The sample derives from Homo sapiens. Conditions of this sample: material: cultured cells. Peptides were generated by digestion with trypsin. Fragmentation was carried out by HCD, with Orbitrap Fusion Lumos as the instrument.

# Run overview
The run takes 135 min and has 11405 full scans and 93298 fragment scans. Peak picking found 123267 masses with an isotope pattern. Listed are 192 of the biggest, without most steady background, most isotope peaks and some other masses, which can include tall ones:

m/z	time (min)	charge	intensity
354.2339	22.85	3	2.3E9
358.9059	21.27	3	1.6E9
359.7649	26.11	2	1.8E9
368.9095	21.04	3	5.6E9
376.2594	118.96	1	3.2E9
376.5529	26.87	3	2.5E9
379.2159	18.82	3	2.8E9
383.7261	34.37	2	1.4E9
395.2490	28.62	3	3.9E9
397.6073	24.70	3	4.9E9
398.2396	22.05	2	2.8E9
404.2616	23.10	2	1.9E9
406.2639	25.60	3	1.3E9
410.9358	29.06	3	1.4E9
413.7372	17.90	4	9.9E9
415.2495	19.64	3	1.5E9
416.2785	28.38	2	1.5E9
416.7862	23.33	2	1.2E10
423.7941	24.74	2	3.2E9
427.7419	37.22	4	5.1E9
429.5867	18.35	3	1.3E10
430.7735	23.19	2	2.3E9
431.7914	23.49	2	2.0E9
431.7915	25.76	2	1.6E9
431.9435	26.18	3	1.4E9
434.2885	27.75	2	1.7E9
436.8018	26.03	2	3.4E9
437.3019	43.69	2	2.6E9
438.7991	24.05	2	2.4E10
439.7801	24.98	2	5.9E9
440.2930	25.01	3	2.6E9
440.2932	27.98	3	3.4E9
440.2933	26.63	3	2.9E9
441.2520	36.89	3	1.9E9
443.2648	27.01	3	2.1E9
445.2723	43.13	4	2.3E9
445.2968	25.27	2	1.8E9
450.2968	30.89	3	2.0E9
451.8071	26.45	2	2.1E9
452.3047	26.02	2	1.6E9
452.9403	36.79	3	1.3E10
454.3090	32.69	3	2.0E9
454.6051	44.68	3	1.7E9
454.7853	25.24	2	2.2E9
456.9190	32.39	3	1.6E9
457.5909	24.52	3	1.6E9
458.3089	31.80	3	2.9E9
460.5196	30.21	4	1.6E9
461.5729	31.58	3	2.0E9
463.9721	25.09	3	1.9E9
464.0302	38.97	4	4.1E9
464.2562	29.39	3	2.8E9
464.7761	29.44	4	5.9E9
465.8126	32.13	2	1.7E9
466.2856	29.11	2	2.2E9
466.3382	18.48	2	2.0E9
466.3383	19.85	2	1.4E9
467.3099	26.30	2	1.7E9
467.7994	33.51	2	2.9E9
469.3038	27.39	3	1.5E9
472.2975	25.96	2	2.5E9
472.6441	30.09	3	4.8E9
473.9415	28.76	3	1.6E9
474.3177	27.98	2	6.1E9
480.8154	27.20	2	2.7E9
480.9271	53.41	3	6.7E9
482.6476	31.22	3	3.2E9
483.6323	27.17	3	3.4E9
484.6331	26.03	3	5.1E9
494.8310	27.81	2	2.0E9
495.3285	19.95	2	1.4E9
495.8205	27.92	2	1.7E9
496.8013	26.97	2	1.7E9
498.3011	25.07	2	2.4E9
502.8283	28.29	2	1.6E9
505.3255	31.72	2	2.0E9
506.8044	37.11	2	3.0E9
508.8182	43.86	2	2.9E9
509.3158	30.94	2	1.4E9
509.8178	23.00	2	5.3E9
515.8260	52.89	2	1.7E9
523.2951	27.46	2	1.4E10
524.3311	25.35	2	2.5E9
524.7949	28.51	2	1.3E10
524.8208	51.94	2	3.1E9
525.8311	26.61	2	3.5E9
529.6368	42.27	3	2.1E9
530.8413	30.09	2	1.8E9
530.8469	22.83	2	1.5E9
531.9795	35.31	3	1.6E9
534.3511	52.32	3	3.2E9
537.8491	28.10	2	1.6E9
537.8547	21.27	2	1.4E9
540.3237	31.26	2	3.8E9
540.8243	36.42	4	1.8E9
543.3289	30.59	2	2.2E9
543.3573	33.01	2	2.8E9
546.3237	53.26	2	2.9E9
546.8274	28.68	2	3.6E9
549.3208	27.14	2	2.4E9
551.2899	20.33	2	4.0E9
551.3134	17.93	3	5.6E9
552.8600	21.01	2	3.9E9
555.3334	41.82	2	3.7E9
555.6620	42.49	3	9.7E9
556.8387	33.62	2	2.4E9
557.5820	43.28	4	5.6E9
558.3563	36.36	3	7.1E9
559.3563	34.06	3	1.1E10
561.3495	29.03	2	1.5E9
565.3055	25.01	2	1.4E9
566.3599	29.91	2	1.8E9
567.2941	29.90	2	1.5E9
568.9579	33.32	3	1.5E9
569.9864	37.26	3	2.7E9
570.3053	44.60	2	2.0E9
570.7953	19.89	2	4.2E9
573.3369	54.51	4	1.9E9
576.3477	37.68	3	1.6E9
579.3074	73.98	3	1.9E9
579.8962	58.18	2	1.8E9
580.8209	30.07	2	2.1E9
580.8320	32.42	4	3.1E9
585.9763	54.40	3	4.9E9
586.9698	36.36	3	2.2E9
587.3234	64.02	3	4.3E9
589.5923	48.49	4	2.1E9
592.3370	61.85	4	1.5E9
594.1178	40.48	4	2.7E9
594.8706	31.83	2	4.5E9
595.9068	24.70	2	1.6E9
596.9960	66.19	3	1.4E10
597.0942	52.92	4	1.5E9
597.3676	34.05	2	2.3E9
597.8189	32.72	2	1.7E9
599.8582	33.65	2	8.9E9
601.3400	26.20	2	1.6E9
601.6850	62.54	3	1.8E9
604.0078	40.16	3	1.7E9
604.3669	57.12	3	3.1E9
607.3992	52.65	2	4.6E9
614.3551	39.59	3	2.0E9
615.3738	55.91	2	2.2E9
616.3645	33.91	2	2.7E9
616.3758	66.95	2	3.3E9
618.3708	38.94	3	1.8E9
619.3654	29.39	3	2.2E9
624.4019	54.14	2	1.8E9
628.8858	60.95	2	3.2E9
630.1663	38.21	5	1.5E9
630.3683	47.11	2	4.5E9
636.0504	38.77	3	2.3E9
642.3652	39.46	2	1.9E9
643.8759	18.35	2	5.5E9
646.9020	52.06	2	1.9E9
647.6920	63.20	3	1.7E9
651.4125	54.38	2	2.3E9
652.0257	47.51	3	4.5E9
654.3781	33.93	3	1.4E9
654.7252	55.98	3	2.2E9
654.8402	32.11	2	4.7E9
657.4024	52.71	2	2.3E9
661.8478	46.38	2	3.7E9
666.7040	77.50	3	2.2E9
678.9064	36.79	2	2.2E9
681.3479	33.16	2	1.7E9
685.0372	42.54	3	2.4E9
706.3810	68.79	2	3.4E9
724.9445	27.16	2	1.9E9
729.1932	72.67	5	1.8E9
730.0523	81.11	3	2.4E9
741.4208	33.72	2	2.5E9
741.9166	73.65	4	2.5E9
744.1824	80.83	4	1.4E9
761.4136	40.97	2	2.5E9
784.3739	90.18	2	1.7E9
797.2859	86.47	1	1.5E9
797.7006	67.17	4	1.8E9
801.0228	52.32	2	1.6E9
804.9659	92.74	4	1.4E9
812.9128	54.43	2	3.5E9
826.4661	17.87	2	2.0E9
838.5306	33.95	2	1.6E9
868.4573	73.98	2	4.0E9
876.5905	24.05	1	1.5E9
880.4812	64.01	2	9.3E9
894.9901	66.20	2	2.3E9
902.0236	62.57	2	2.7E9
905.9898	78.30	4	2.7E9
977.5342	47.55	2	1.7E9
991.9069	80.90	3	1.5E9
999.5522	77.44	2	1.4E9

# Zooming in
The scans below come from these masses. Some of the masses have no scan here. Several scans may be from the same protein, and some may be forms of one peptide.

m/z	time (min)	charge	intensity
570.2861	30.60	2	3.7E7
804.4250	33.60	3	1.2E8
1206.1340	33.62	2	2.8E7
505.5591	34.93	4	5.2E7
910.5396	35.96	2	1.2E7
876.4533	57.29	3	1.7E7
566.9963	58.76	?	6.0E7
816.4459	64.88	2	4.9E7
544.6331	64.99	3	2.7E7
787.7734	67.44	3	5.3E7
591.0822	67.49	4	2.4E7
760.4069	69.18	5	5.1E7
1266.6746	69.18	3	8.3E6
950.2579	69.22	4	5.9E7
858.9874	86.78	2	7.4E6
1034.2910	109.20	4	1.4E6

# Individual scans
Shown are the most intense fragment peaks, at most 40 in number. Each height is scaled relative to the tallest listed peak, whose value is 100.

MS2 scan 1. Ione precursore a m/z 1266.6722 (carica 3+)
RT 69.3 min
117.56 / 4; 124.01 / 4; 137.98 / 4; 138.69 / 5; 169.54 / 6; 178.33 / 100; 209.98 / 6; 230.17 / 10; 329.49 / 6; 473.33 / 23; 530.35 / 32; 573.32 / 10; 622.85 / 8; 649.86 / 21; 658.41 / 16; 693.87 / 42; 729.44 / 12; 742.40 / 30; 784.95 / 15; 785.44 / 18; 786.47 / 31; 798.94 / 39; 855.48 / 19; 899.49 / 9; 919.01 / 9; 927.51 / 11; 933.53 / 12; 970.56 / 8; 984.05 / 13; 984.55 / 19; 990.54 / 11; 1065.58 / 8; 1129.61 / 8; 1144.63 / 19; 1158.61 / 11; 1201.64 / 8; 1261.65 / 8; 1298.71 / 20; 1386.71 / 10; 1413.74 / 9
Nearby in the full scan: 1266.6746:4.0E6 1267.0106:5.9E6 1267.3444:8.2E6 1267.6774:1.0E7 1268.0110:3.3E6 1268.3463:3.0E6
Fragment ions:
  473.33 y2 +PK(+229.16)
  530.35 y3 +G
  658.41 y4 +Q
  729.44 y5 +A
  786.47 y6 +G
  933.53 y7 +F
  990.54 y8 +G
  1144.63 y10 +PG
  1201.64 y11 +G
  1298.71 y12 +P
  649.86 y12²⁺
  1386.71 b9
  693.87 b9²⁺
  742.40 b10²⁺ +P
  798.94 b11²⁺ +I
  855.48 b12²⁺ +I
  927.51 b14²⁺ +SG
  984.05 b15²⁺ +L
  1065.58 b16²⁺ +Y
  1129.61 b17²⁺ +Q
  919.01 b14-NH3²⁺
  230.17 intact tag
  984.55 b15²⁺ 13C
Candidate peptides:
* RK(+229.16)ELEQVC(+57.02)NPIISGLYQGAGGPGPGGFGAQGPK(+229.16) [98%]

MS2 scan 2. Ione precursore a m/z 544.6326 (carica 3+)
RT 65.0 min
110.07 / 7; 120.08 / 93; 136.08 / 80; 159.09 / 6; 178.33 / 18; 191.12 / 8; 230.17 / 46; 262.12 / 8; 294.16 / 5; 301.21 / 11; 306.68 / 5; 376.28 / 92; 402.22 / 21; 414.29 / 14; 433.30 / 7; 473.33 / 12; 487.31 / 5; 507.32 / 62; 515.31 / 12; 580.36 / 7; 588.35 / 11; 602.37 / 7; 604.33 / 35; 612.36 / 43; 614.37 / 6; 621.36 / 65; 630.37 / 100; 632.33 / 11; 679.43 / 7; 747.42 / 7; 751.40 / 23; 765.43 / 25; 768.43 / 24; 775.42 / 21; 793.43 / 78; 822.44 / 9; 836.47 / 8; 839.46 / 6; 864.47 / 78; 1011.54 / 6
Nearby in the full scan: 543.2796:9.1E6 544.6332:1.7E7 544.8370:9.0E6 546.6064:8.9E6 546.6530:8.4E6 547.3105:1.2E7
Fragment ions:
  376.28 y1 +K(+229.16)
  507.32 y2 +M
  621.36 y3 +N
  768.43 y4 +F
  839.46 y5 +A
  301.21 b1 +(+229.16)-A
  414.29 b2 +L
  630.37 b4 +ES
  793.43 b5 +Y
  864.47 b6 +A
  1011.54 b7 +F
  604.33 y3-NH3
  751.40 y4-NH3
  822.44 y5-NH3
  612.36 b4-H2O
  775.42 b5-H2O
  602.37 a4
  765.43 a5
  836.47 a6
  262.12 int. FN
  120.08 imm. F
  136.08 imm. Y
  230.17 intact tag
Candidate peptides:
* (+229.16)-ALESYAFNMK(+229.16) [99%]

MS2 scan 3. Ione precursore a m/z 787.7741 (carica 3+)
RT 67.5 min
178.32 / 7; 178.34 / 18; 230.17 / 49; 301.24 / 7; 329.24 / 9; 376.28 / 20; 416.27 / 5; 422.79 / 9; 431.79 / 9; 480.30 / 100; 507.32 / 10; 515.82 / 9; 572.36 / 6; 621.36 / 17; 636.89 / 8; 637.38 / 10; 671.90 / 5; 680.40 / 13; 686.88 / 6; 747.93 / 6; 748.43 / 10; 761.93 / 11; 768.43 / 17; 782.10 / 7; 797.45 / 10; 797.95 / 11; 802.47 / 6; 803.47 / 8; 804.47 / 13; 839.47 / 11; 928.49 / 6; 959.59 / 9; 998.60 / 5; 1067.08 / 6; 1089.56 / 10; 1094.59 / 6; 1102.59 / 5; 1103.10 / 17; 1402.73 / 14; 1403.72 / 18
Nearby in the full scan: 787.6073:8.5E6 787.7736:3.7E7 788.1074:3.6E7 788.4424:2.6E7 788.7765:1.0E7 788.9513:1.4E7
Relative to scan 2, the neutral mass is about 729.42 Da heavier. Shared peaks include scan 2's y1, y2, y3, y4 and y5.
Fragment ions:
  376.28 y1 +K(+229.16)
  507.32 y2 +M
  621.36 y3 +N
  768.43 y4 +F
  839.47 y5 +A
  1089.56 y7 +SY
  1402.73 y10 +ALE
  329.24 b1 +(+229.16)-V
  416.27 b2 +S
  422.79 b4²⁺ +AK(+229.16)
  959.59 b5 +N(+0.98)
  480.30 b5²⁺
  515.82 b6²⁺ +A
  572.36 b7²⁺ +L
  636.89 b8²⁺ +E
  680.40 b9²⁺ +S
  761.93 b10²⁺ +Y
  797.45 b11²⁺ +A
  301.24 a1
  782.10 precursor-NH3³⁺
  230.17 intact tag
  797.95 b11²⁺ 13C
  1403.72 y10 13C
Candidate peptides:
* (+229.16)-VSAK(+229.16)N(+0.98)ALESYAFNMK(+229.16) [99%]

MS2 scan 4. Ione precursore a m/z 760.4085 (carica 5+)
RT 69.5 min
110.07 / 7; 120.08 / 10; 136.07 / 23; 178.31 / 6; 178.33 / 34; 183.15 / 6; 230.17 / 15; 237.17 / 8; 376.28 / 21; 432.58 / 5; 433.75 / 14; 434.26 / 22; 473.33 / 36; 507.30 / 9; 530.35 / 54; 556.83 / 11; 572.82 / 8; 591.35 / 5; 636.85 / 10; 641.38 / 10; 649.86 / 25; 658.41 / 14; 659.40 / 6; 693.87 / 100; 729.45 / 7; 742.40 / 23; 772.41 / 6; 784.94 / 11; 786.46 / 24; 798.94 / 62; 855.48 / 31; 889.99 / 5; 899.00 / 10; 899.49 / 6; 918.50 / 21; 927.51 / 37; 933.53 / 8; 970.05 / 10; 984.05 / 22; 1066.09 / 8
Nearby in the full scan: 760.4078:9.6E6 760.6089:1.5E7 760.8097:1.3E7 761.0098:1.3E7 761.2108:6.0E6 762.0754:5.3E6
Same neutral mass as scan 1, in a different charge state and at about the same time. Recurring here: scan 1's b15²⁺, y2, y3, y4, y5, y6, y7 and y12²⁺.
Fragment ions:
  376.28 y1 +K(+229.16)
  473.33 y2 +P
  237.17 y2²⁺
  530.35 y3 +G
  658.41 y4 +Q
  729.45 y5 +A
  786.46 y6 +G
  933.53 y7 +F
  572.82 y10²⁺ +PGG
  649.86 y12²⁺ +PG
  507.30 b6²⁺
  556.83 b7²⁺ +V
  636.85 b8²⁺ +C(+57.02)
  693.87 b9²⁺ +N
  742.40 b10²⁺ +P
  798.94 b11²⁺ +I
  855.48 b12²⁺ +I
  899.00 b13²⁺ +S
  927.51 b14²⁺ +G
  984.05 b15²⁺ +L
  772.41 b18³⁺ +YQG
  641.38 y4-NH3
  889.99 b13-H2O²⁺
  918.50 b14-H2O²⁺
  120.08 imm. F
  136.07 imm. Y
  230.17 intact tag
Candidate peptides:
* RK(+229.16)ELEQVC(+57.02)NPIISGLYQGAGGPGPGGFGAQGPK(+229.16) [99%]

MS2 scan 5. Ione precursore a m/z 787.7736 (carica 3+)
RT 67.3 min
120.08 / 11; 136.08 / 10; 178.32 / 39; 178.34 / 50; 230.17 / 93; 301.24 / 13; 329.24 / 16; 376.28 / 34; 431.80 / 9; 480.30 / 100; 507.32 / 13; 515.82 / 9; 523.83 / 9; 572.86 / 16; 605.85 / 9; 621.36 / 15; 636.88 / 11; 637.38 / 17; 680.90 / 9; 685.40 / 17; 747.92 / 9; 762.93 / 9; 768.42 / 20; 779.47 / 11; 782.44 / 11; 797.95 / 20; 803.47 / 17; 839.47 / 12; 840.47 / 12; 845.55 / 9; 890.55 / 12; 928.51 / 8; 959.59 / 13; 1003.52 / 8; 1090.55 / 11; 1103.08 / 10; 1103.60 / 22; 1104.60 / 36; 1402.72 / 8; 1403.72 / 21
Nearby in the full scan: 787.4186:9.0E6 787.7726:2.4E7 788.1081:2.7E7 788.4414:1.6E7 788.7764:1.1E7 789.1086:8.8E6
Same precursor as scan 3 and at about the same time. The peaks in common include that scan's b6²⁺, b8²⁺, y1, y2, y3, y4, y5 and y10.
Fragment ions:
  376.28 y1 +K(+229.16)
  507.32 y2 +M
  621.36 y3 +N
  768.42 y4 +F
  839.47 y5 +A
  1402.72 y10
  329.24 b1 +(+229.16)-V
  959.59 b5
  480.30 b5²⁺
  515.82 b6²⁺ +A
  636.88 b8²⁺ +LE
  301.24 a1
  120.08 imm. F
  136.08 imm. Y
  230.17 intact tag
  840.47 y5 13C
Candidate peptides:
* (+229.16)-VSAK(+229.16)N(+0.98)ALESYAFNMK(+229.16) [90%]

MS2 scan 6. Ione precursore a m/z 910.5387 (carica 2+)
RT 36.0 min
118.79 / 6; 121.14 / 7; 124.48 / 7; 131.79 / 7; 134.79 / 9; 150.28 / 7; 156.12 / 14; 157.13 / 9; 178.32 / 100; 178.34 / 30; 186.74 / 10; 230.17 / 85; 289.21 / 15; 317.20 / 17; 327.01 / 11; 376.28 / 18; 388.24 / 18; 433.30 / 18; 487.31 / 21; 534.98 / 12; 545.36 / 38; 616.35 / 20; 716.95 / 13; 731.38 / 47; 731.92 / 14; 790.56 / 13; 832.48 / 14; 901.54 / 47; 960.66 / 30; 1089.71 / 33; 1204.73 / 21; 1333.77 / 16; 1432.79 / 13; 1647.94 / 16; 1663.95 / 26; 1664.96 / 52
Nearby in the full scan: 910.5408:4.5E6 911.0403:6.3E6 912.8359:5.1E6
Fragment ions:
  376.28 y1 +K(+229.16)
  433.30 y2 +G
  790.56 y3 +K(+229.16)
  960.66 y5 +GL
  1089.71 y6 +E
  545.36 y6²⁺
  1204.73 y7 +D
  1333.77 y8 +E
  317.20 b1 +(+229.16)-S
  388.24 b2 +A
  487.31 b3 +V
  616.35 b4 +E
  731.38 b5 +D
  289.21 a1
  901.54 precursor-H2O²⁺
  230.17 intact tag
Candidate peptides:
* (+229.16)-SAVEDEGLK(+229.16)GK(+229.16) [99%]

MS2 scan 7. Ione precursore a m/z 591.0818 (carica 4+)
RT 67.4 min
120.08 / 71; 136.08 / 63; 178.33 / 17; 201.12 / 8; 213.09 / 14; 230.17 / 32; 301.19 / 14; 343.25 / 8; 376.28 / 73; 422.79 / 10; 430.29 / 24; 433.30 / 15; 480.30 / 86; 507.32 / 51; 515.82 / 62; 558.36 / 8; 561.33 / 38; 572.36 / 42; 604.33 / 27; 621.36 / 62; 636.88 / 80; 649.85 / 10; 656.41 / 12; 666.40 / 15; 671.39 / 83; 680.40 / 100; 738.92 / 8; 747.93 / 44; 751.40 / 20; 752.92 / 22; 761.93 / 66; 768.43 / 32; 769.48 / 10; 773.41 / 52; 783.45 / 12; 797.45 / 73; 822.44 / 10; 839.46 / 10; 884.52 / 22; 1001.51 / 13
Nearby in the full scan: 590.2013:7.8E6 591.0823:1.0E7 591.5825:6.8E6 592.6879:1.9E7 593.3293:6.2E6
Same neutral mass as scan 5, at another charge and at about the same time. Recurring here: scan 5's b5²⁺, b6²⁺, b8²⁺, y1, y2, y3, y4 and y5.
Fragment ions:
  376.28 y1 +K(+229.16)
  507.32 y2 +M
  621.36 y3 +N
  768.43 y4 +F
  839.46 y5 +A
  422.79 b4²⁺
  480.30 b5²⁺ +N(+0.98)
  515.82 b6²⁺ +A
  572.36 b7²⁺ +L
  636.88 b8²⁺ +E
  680.40 b9²⁺ +S
  761.93 b10²⁺ +Y
  797.45 b11²⁺ +A
  604.33 y3-NH3
  751.40 y4-NH3
  822.44 y5-NH3
  671.39 b9-H2O²⁺
  752.92 b10-H2O²⁺
  120.08 imm. F
  136.08 imm. Y
  230.17 intact tag
Candidate peptides:
* (+229.16)-VSAK(+229.16)N(+0.98)ALESYAFNMK(+229.16) [98%]

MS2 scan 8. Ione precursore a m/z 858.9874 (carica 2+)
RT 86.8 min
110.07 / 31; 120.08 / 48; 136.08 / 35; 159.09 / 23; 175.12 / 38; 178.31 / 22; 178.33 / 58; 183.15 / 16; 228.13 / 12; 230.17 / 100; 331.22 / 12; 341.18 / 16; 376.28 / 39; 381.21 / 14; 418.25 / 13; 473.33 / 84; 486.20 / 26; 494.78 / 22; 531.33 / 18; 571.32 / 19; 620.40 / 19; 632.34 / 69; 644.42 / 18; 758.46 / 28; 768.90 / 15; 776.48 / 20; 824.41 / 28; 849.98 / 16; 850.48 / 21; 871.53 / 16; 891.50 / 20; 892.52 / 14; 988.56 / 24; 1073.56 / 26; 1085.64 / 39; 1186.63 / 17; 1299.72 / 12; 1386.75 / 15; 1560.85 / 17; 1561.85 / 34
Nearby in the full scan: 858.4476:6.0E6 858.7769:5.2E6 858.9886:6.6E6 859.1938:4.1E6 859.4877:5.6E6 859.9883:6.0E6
Fragment ions:
  175.12 y1 +R
  632.34 y6
  1073.56 y10
  1186.63 y11 +L
  1299.72 y12 +L
  1386.75 y13 +S
  331.22 b1 +(+229.16)-T
  418.25 b2 +S
  531.33 b3 +L
  644.42 b4 +L
  758.46 b5 +N
  871.53 b6 +L
  1085.64 b8 +VD
  849.98 precursor-H2O²⁺
  850.48 precursor-NH3²⁺
  230.17 intact tag
Candidate peptides:
* (+229.16)-TSLLNLVDLAGSER [99%]

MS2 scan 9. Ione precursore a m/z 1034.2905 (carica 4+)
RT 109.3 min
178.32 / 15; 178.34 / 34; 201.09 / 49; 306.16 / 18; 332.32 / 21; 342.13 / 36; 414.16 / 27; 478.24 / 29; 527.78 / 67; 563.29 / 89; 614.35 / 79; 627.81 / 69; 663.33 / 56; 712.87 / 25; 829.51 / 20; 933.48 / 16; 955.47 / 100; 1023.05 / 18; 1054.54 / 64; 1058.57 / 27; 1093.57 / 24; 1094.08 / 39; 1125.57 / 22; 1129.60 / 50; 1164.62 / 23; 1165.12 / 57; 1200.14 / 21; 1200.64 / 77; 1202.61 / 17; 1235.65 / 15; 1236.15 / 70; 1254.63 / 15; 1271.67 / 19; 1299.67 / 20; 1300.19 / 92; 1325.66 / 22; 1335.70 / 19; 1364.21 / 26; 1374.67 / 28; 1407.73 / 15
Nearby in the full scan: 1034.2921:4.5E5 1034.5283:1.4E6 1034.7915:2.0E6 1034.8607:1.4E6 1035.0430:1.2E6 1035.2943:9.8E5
Fragment ions:
  306.16 y2 +MR
  1325.66 y12
  663.33 y12²⁺
  712.87 y13²⁺ +V
  1407.73 y13-NH3
Candidate peptides:
* (+229.16)-SELEAQTGLQILQTGVGQREEAAAVLPQTAHSTSPMR [40%]
* something unlisted [60%]

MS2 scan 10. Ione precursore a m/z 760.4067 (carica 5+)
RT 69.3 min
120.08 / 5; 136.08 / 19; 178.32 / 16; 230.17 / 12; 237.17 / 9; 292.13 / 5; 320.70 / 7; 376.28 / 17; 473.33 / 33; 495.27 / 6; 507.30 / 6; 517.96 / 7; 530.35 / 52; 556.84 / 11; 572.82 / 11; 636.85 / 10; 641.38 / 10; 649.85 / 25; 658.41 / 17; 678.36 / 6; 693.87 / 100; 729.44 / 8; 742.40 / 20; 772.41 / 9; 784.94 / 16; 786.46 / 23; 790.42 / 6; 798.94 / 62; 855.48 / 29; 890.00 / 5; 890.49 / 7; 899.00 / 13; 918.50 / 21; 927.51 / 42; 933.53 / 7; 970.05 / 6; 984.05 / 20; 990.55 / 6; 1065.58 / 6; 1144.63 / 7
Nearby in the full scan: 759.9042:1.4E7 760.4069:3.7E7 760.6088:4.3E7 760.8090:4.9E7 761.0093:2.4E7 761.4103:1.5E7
Same neutral mass as scan 1, at another charge and at about the same time. Recurring here: that scan's y3, y4, y5, y6, y7, y8, y10 and y12²⁺.
Fragment ions:
  376.28 y1 +K(+229.16)
  473.33 y2 +P
  237.17 y2²⁺
  530.35 y3 +G
  658.41 y4 +Q
  729.44 y5 +A
  786.46 y6 +G
  933.53 y7 +F
  990.55 y8 +G
  1144.63 y10 +PG
  572.82 y10²⁺
  649.85 y12²⁺ +PG
  678.36 y13²⁺ +G
  507.30 b6²⁺
  556.84 b7²⁺ +V
  636.85 b8²⁺ +C(+57.02)
  693.87 b9²⁺ +N
  742.40 b10²⁺ +P
  495.27 b10³⁺
  798.94 b11²⁺ +I
  855.48 b12²⁺ +I
  899.00 b13²⁺ +S
  927.51 b14²⁺ +G
  984.05 b15²⁺ +L
  1065.58 b16²⁺ +Y
  772.41 b18³⁺ +QG
  641.38 y4-NH3
  790.42 b11-NH3²⁺
  890.00 b13-H2O²⁺
  918.50 b14-H2O²⁺
  292.13 int. YQ
  120.08 imm. F
  136.08 imm. Y
  230.17 intact tag
  890.49 b13-H2O²⁺ 13C
Candidate peptides:
* RK(+229.16)ELEQVC(+57.02)NPIISGLYQGAGGPGPGGFGAQGPK(+229.16) [99%]

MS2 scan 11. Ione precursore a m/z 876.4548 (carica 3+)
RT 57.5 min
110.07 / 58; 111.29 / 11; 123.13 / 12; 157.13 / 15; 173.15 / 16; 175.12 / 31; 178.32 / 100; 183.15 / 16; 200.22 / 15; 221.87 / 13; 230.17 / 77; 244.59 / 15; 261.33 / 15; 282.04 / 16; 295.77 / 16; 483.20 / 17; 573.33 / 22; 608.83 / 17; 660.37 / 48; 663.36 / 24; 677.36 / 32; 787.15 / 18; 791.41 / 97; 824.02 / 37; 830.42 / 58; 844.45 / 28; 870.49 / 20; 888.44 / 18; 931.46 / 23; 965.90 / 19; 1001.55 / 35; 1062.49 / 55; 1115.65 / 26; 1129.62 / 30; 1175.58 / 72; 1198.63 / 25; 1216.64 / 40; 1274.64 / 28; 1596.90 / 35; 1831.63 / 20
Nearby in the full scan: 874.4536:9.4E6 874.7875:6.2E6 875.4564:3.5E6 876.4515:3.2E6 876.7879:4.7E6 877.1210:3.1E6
Fragment ions:
  175.12 y1 +R
  931.46 y9
  1062.49 y10 +M
  1175.58 y11 +I
  1274.64 y12 +V
  660.37 b4
  791.41 b5 +M
  1001.55 b7 +PI
  1216.64 b9 +QS
  677.36 b10²⁺ +H
  110.07 imm. H
  230.17 intact tag
Candidate peptides:
* (+229.16)-TELSMPIQSHVIMTPQSQSAGR [99%]

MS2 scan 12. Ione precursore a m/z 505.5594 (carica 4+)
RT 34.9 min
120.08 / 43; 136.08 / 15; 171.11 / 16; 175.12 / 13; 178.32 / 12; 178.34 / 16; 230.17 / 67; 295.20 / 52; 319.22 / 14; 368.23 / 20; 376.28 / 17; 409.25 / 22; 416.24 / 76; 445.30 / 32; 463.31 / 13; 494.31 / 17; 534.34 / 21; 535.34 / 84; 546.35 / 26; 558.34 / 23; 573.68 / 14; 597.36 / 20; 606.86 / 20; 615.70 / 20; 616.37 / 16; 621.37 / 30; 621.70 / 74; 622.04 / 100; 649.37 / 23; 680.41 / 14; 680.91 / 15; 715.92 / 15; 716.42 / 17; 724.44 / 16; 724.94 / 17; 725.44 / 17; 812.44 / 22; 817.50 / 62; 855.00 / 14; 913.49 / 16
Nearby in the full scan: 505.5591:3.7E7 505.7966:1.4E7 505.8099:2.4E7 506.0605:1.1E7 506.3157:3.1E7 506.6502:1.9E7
Fragment ions: no assignments
Candidate peptides: not identified

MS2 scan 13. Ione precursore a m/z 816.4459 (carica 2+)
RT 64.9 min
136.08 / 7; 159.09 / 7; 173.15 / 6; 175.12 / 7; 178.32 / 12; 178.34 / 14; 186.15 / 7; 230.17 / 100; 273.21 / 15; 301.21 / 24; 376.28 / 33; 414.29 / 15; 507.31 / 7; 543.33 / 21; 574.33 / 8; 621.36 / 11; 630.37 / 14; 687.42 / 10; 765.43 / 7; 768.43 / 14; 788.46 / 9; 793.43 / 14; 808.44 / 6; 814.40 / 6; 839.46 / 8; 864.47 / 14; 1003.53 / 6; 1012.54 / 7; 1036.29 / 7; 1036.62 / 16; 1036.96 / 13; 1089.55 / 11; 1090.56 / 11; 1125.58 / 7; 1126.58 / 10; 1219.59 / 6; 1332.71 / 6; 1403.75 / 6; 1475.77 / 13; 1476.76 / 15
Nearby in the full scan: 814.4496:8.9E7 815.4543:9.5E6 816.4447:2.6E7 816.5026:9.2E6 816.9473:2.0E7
The same neutral mass as scan 2, at another charge and at about the same time. Shared peaks include that scan's b4, b5, b6, y1, y2, y3, y4 and y5.
Fragment ions:
  376.28 y1 +K(+229.16)
  507.31 y2 +M
  621.36 y3 +N
  768.43 y4 +F
  839.46 y5 +A
  1089.55 y7 +SY
  301.21 b1 +(+229.16)-A
  414.29 b2 +L
  543.33 b3 +E
  630.37 b4 +S
  793.43 b5 +Y
  864.47 b6 +A
  1125.58 b8 +FN
  273.21 a1
  765.43 a5
  136.08 imm. Y
  230.17 intact tag
  1090.56 y7 13C
Candidate peptides:
* (+229.16)-ALESYAFNMK(+229.16) [99%]

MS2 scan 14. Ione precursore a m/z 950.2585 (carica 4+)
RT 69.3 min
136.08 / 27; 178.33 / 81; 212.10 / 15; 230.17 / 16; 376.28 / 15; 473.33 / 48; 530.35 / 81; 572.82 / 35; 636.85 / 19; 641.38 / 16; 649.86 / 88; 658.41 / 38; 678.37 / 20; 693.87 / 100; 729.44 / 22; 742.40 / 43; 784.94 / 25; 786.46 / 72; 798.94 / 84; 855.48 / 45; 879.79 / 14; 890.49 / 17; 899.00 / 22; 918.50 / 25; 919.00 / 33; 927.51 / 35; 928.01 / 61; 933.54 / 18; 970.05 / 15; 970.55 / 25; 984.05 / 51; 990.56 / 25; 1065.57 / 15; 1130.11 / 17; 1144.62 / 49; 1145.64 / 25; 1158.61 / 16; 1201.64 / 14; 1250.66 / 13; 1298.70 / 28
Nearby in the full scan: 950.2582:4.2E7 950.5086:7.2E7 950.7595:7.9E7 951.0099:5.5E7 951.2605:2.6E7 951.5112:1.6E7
Same neutral mass as scan 4, at another charge and at about the same time. The peaks in common include scan 4's y2, y3, y4, y5, y6, y7, y10²⁺ and y12²⁺.
Fragment ions:
  376.28 y1 +K(+229.16)
  473.33 y2 +P
  530.35 y3 +G
  658.41 y4 +Q
  729.44 y5 +A
  786.46 y6 +G
  933.54 y7 +F
  990.56 y8 +G
  1144.62 y10 +PG
  572.82 y10²⁺
  1298.70 y12 +PG
  649.86 y12²⁺
  678.37 y13²⁺ +G
  636.85 b8²⁺
  693.87 b9²⁺ +N
  742.40 b10²⁺ +P
  798.94 b11²⁺ +I
  855.48 b12²⁺ +I
  899.00 b13²⁺ +S
  927.51 b14²⁺ +G
  984.05 b15²⁺ +L
  1065.57 b16²⁺ +Y
  1250.66 b21²⁺
  641.38 y4-NH3
  890.49 b13-NH3²⁺
  918.50 b14-H2O²⁺
  919.00 b14-NH3²⁺
  212.10 int. NP
  136.08 imm. Y
  230.17 intact tag
  928.01 b14²⁺ 13C
Candidate peptides:
* RK(+229.16)ELEQVC(+57.02)NPIISGLYQGAGGPGPGGFGAQGPK(+229.16) [98%]

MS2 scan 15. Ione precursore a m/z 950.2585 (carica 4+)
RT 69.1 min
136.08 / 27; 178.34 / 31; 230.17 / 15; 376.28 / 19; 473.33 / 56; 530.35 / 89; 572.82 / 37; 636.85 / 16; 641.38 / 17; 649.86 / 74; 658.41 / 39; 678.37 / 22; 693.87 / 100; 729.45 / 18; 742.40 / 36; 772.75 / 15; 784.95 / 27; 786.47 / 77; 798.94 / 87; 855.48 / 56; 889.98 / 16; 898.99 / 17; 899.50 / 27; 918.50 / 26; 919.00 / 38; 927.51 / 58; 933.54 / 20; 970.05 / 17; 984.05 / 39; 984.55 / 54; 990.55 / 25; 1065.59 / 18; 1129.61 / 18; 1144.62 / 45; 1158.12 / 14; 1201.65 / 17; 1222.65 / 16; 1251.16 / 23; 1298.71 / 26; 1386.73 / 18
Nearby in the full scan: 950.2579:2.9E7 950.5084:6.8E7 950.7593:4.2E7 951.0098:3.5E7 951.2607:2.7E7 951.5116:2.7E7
The same precursor as scan 14 and at about the same time. Shared peaks include scan 14's y6, y7, y8, y10, y10²⁺, y12, y12²⁺ and y13²⁺.
Fragment ions:
  376.28 y1 +K(+229.16)
  473.33 y2 +P
  530.35 y3 +G
  658.41 y4 +Q
  729.45 y5 +A
  786.47 y6 +G
  933.54 y7 +F
  990.55 y8 +G
  1144.62 y10 +PG
  572.82 y10²⁺
  1201.65 y11 +G
  1298.71 y12 +P
  649.86 y12²⁺
  678.37 y13²⁺ +G
  636.85 b8²⁺
  1386.73 b9 +N
  693.87 b9²⁺
  742.40 b10²⁺ +P
  798.94 b11²⁺ +I
  855.48 b12²⁺ +I
  898.99 b13²⁺ +S
  927.51 b14²⁺ +G
  984.05 b15²⁺ +L
  1065.59 b16²⁺ +Y
  1129.61 b17²⁺ +Q
  1158.12 b18²⁺ +G
  641.38 y4-NH3
  918.50 b14-H2O²⁺
  919.00 b14-NH3²⁺
  136.08 imm. Y
  230.17 intact tag
  899.50 b13²⁺ 13C
  984.55 b15²⁺ 13C
Candidate peptides:
* RK(+229.16)ELEQVC(+57.02)NPIISGLYQGAGGPGPGGFGAQGPK(+229.16) [98%]

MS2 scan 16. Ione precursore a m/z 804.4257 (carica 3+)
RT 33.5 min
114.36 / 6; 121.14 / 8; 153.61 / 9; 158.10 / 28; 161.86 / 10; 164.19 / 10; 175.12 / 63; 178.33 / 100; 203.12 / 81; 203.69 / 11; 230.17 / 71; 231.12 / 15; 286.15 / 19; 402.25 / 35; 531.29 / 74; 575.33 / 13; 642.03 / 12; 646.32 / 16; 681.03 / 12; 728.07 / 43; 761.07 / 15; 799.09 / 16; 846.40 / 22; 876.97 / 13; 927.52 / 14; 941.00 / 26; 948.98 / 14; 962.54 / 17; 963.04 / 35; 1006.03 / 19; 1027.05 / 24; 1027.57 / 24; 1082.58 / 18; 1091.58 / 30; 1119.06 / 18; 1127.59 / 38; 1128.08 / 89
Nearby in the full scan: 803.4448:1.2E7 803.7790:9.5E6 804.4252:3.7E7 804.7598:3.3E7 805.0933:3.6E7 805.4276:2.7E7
Fragment ions:
  175.12 y1 +R
  402.25 y3 +VQ
  531.29 y4 +E
  646.32 y5 +D
  846.40 y7 +AE
  962.54 y12²⁺
  1027.05 y13²⁺ +E
  231.12 b2 +MV
  941.00 b12²⁺
  1119.06 b15²⁺ +EVQ
  286.15 y2-NH3
  1082.58 y14-NH3²⁺
  203.12 a2
  230.17 intact tag
  963.04 y12²⁺ 13C
Candidate peptides:
* MVQEAEK(+229.16)YK(+229.16)AEDEVQR [99%]

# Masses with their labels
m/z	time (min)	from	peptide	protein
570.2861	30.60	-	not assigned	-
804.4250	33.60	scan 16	MVQEAEK(+229.16)YK(+229.16)AEDEVQR	HSPA1A
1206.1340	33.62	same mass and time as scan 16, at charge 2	MVQEAEK(+229.16)YK(+229.16)AEDEVQR	HSPA1A
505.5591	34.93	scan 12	not assigned	-
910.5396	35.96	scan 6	(+229.16)-SAVEDEGLK(+229.16)GK(+229.16)	HSPA1A
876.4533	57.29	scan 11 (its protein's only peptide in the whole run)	(+229.16)-TELSMPIQSHVIMTPQSQSAGR	ATF7 (rests on one peptide)
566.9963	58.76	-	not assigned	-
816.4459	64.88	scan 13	(+229.16)-ALESYAFNMK(+229.16)	HSPA1A (or a close relative)
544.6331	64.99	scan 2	(+229.16)-ALESYAFNMK(+229.16)	HSPA1A (or a close relative)
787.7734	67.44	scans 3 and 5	(+229.16)-VSAK(+229.16)N(+0.98)ALESYAFNMK(+229.16)	HSPA1A
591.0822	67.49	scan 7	(+229.16)-VSAK(+229.16)N(+0.98)ALESYAFNMK(+229.16)	HSPA1A
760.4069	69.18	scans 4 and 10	RK(+229.16)ELEQVC(+57.02)NPIISGLYQGAGGPGPGGFGAQGPK(+229.16)	HSPA1A
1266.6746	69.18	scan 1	RK(+229.16)ELEQVC(+57.02)NPIISGLYQGAGGPGPGGFGAQGPK(+229.16)	HSPA1A
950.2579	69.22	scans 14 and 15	RK(+229.16)ELEQVC(+57.02)NPIISGLYQGAGGPGPGGFGAQGPK(+229.16)	HSPA1A
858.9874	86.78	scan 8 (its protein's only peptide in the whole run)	(+229.16)-TSLLNLVDLAGSER	KIF15 (rests on one peptide)
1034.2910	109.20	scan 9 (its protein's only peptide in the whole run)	(+229.16)-SELEAQTGLQILQTGVGQREEAAAVLPQTAHSTSPMR (only a guess)	PTPRN, if the peptide is right (rests on one peptide)

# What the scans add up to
- Scans 1, 2, 3, 4, 5, 6, 7, 10, 13, 14, 15 and 16: 5 peptides of Heat shock 70 kDa protein 1A (HSPA1A, P0DMV8). These scans cover residues 518-533, 536-561 and 596-628 of its 641 residues. 1 of the peptides could also come from a close relative.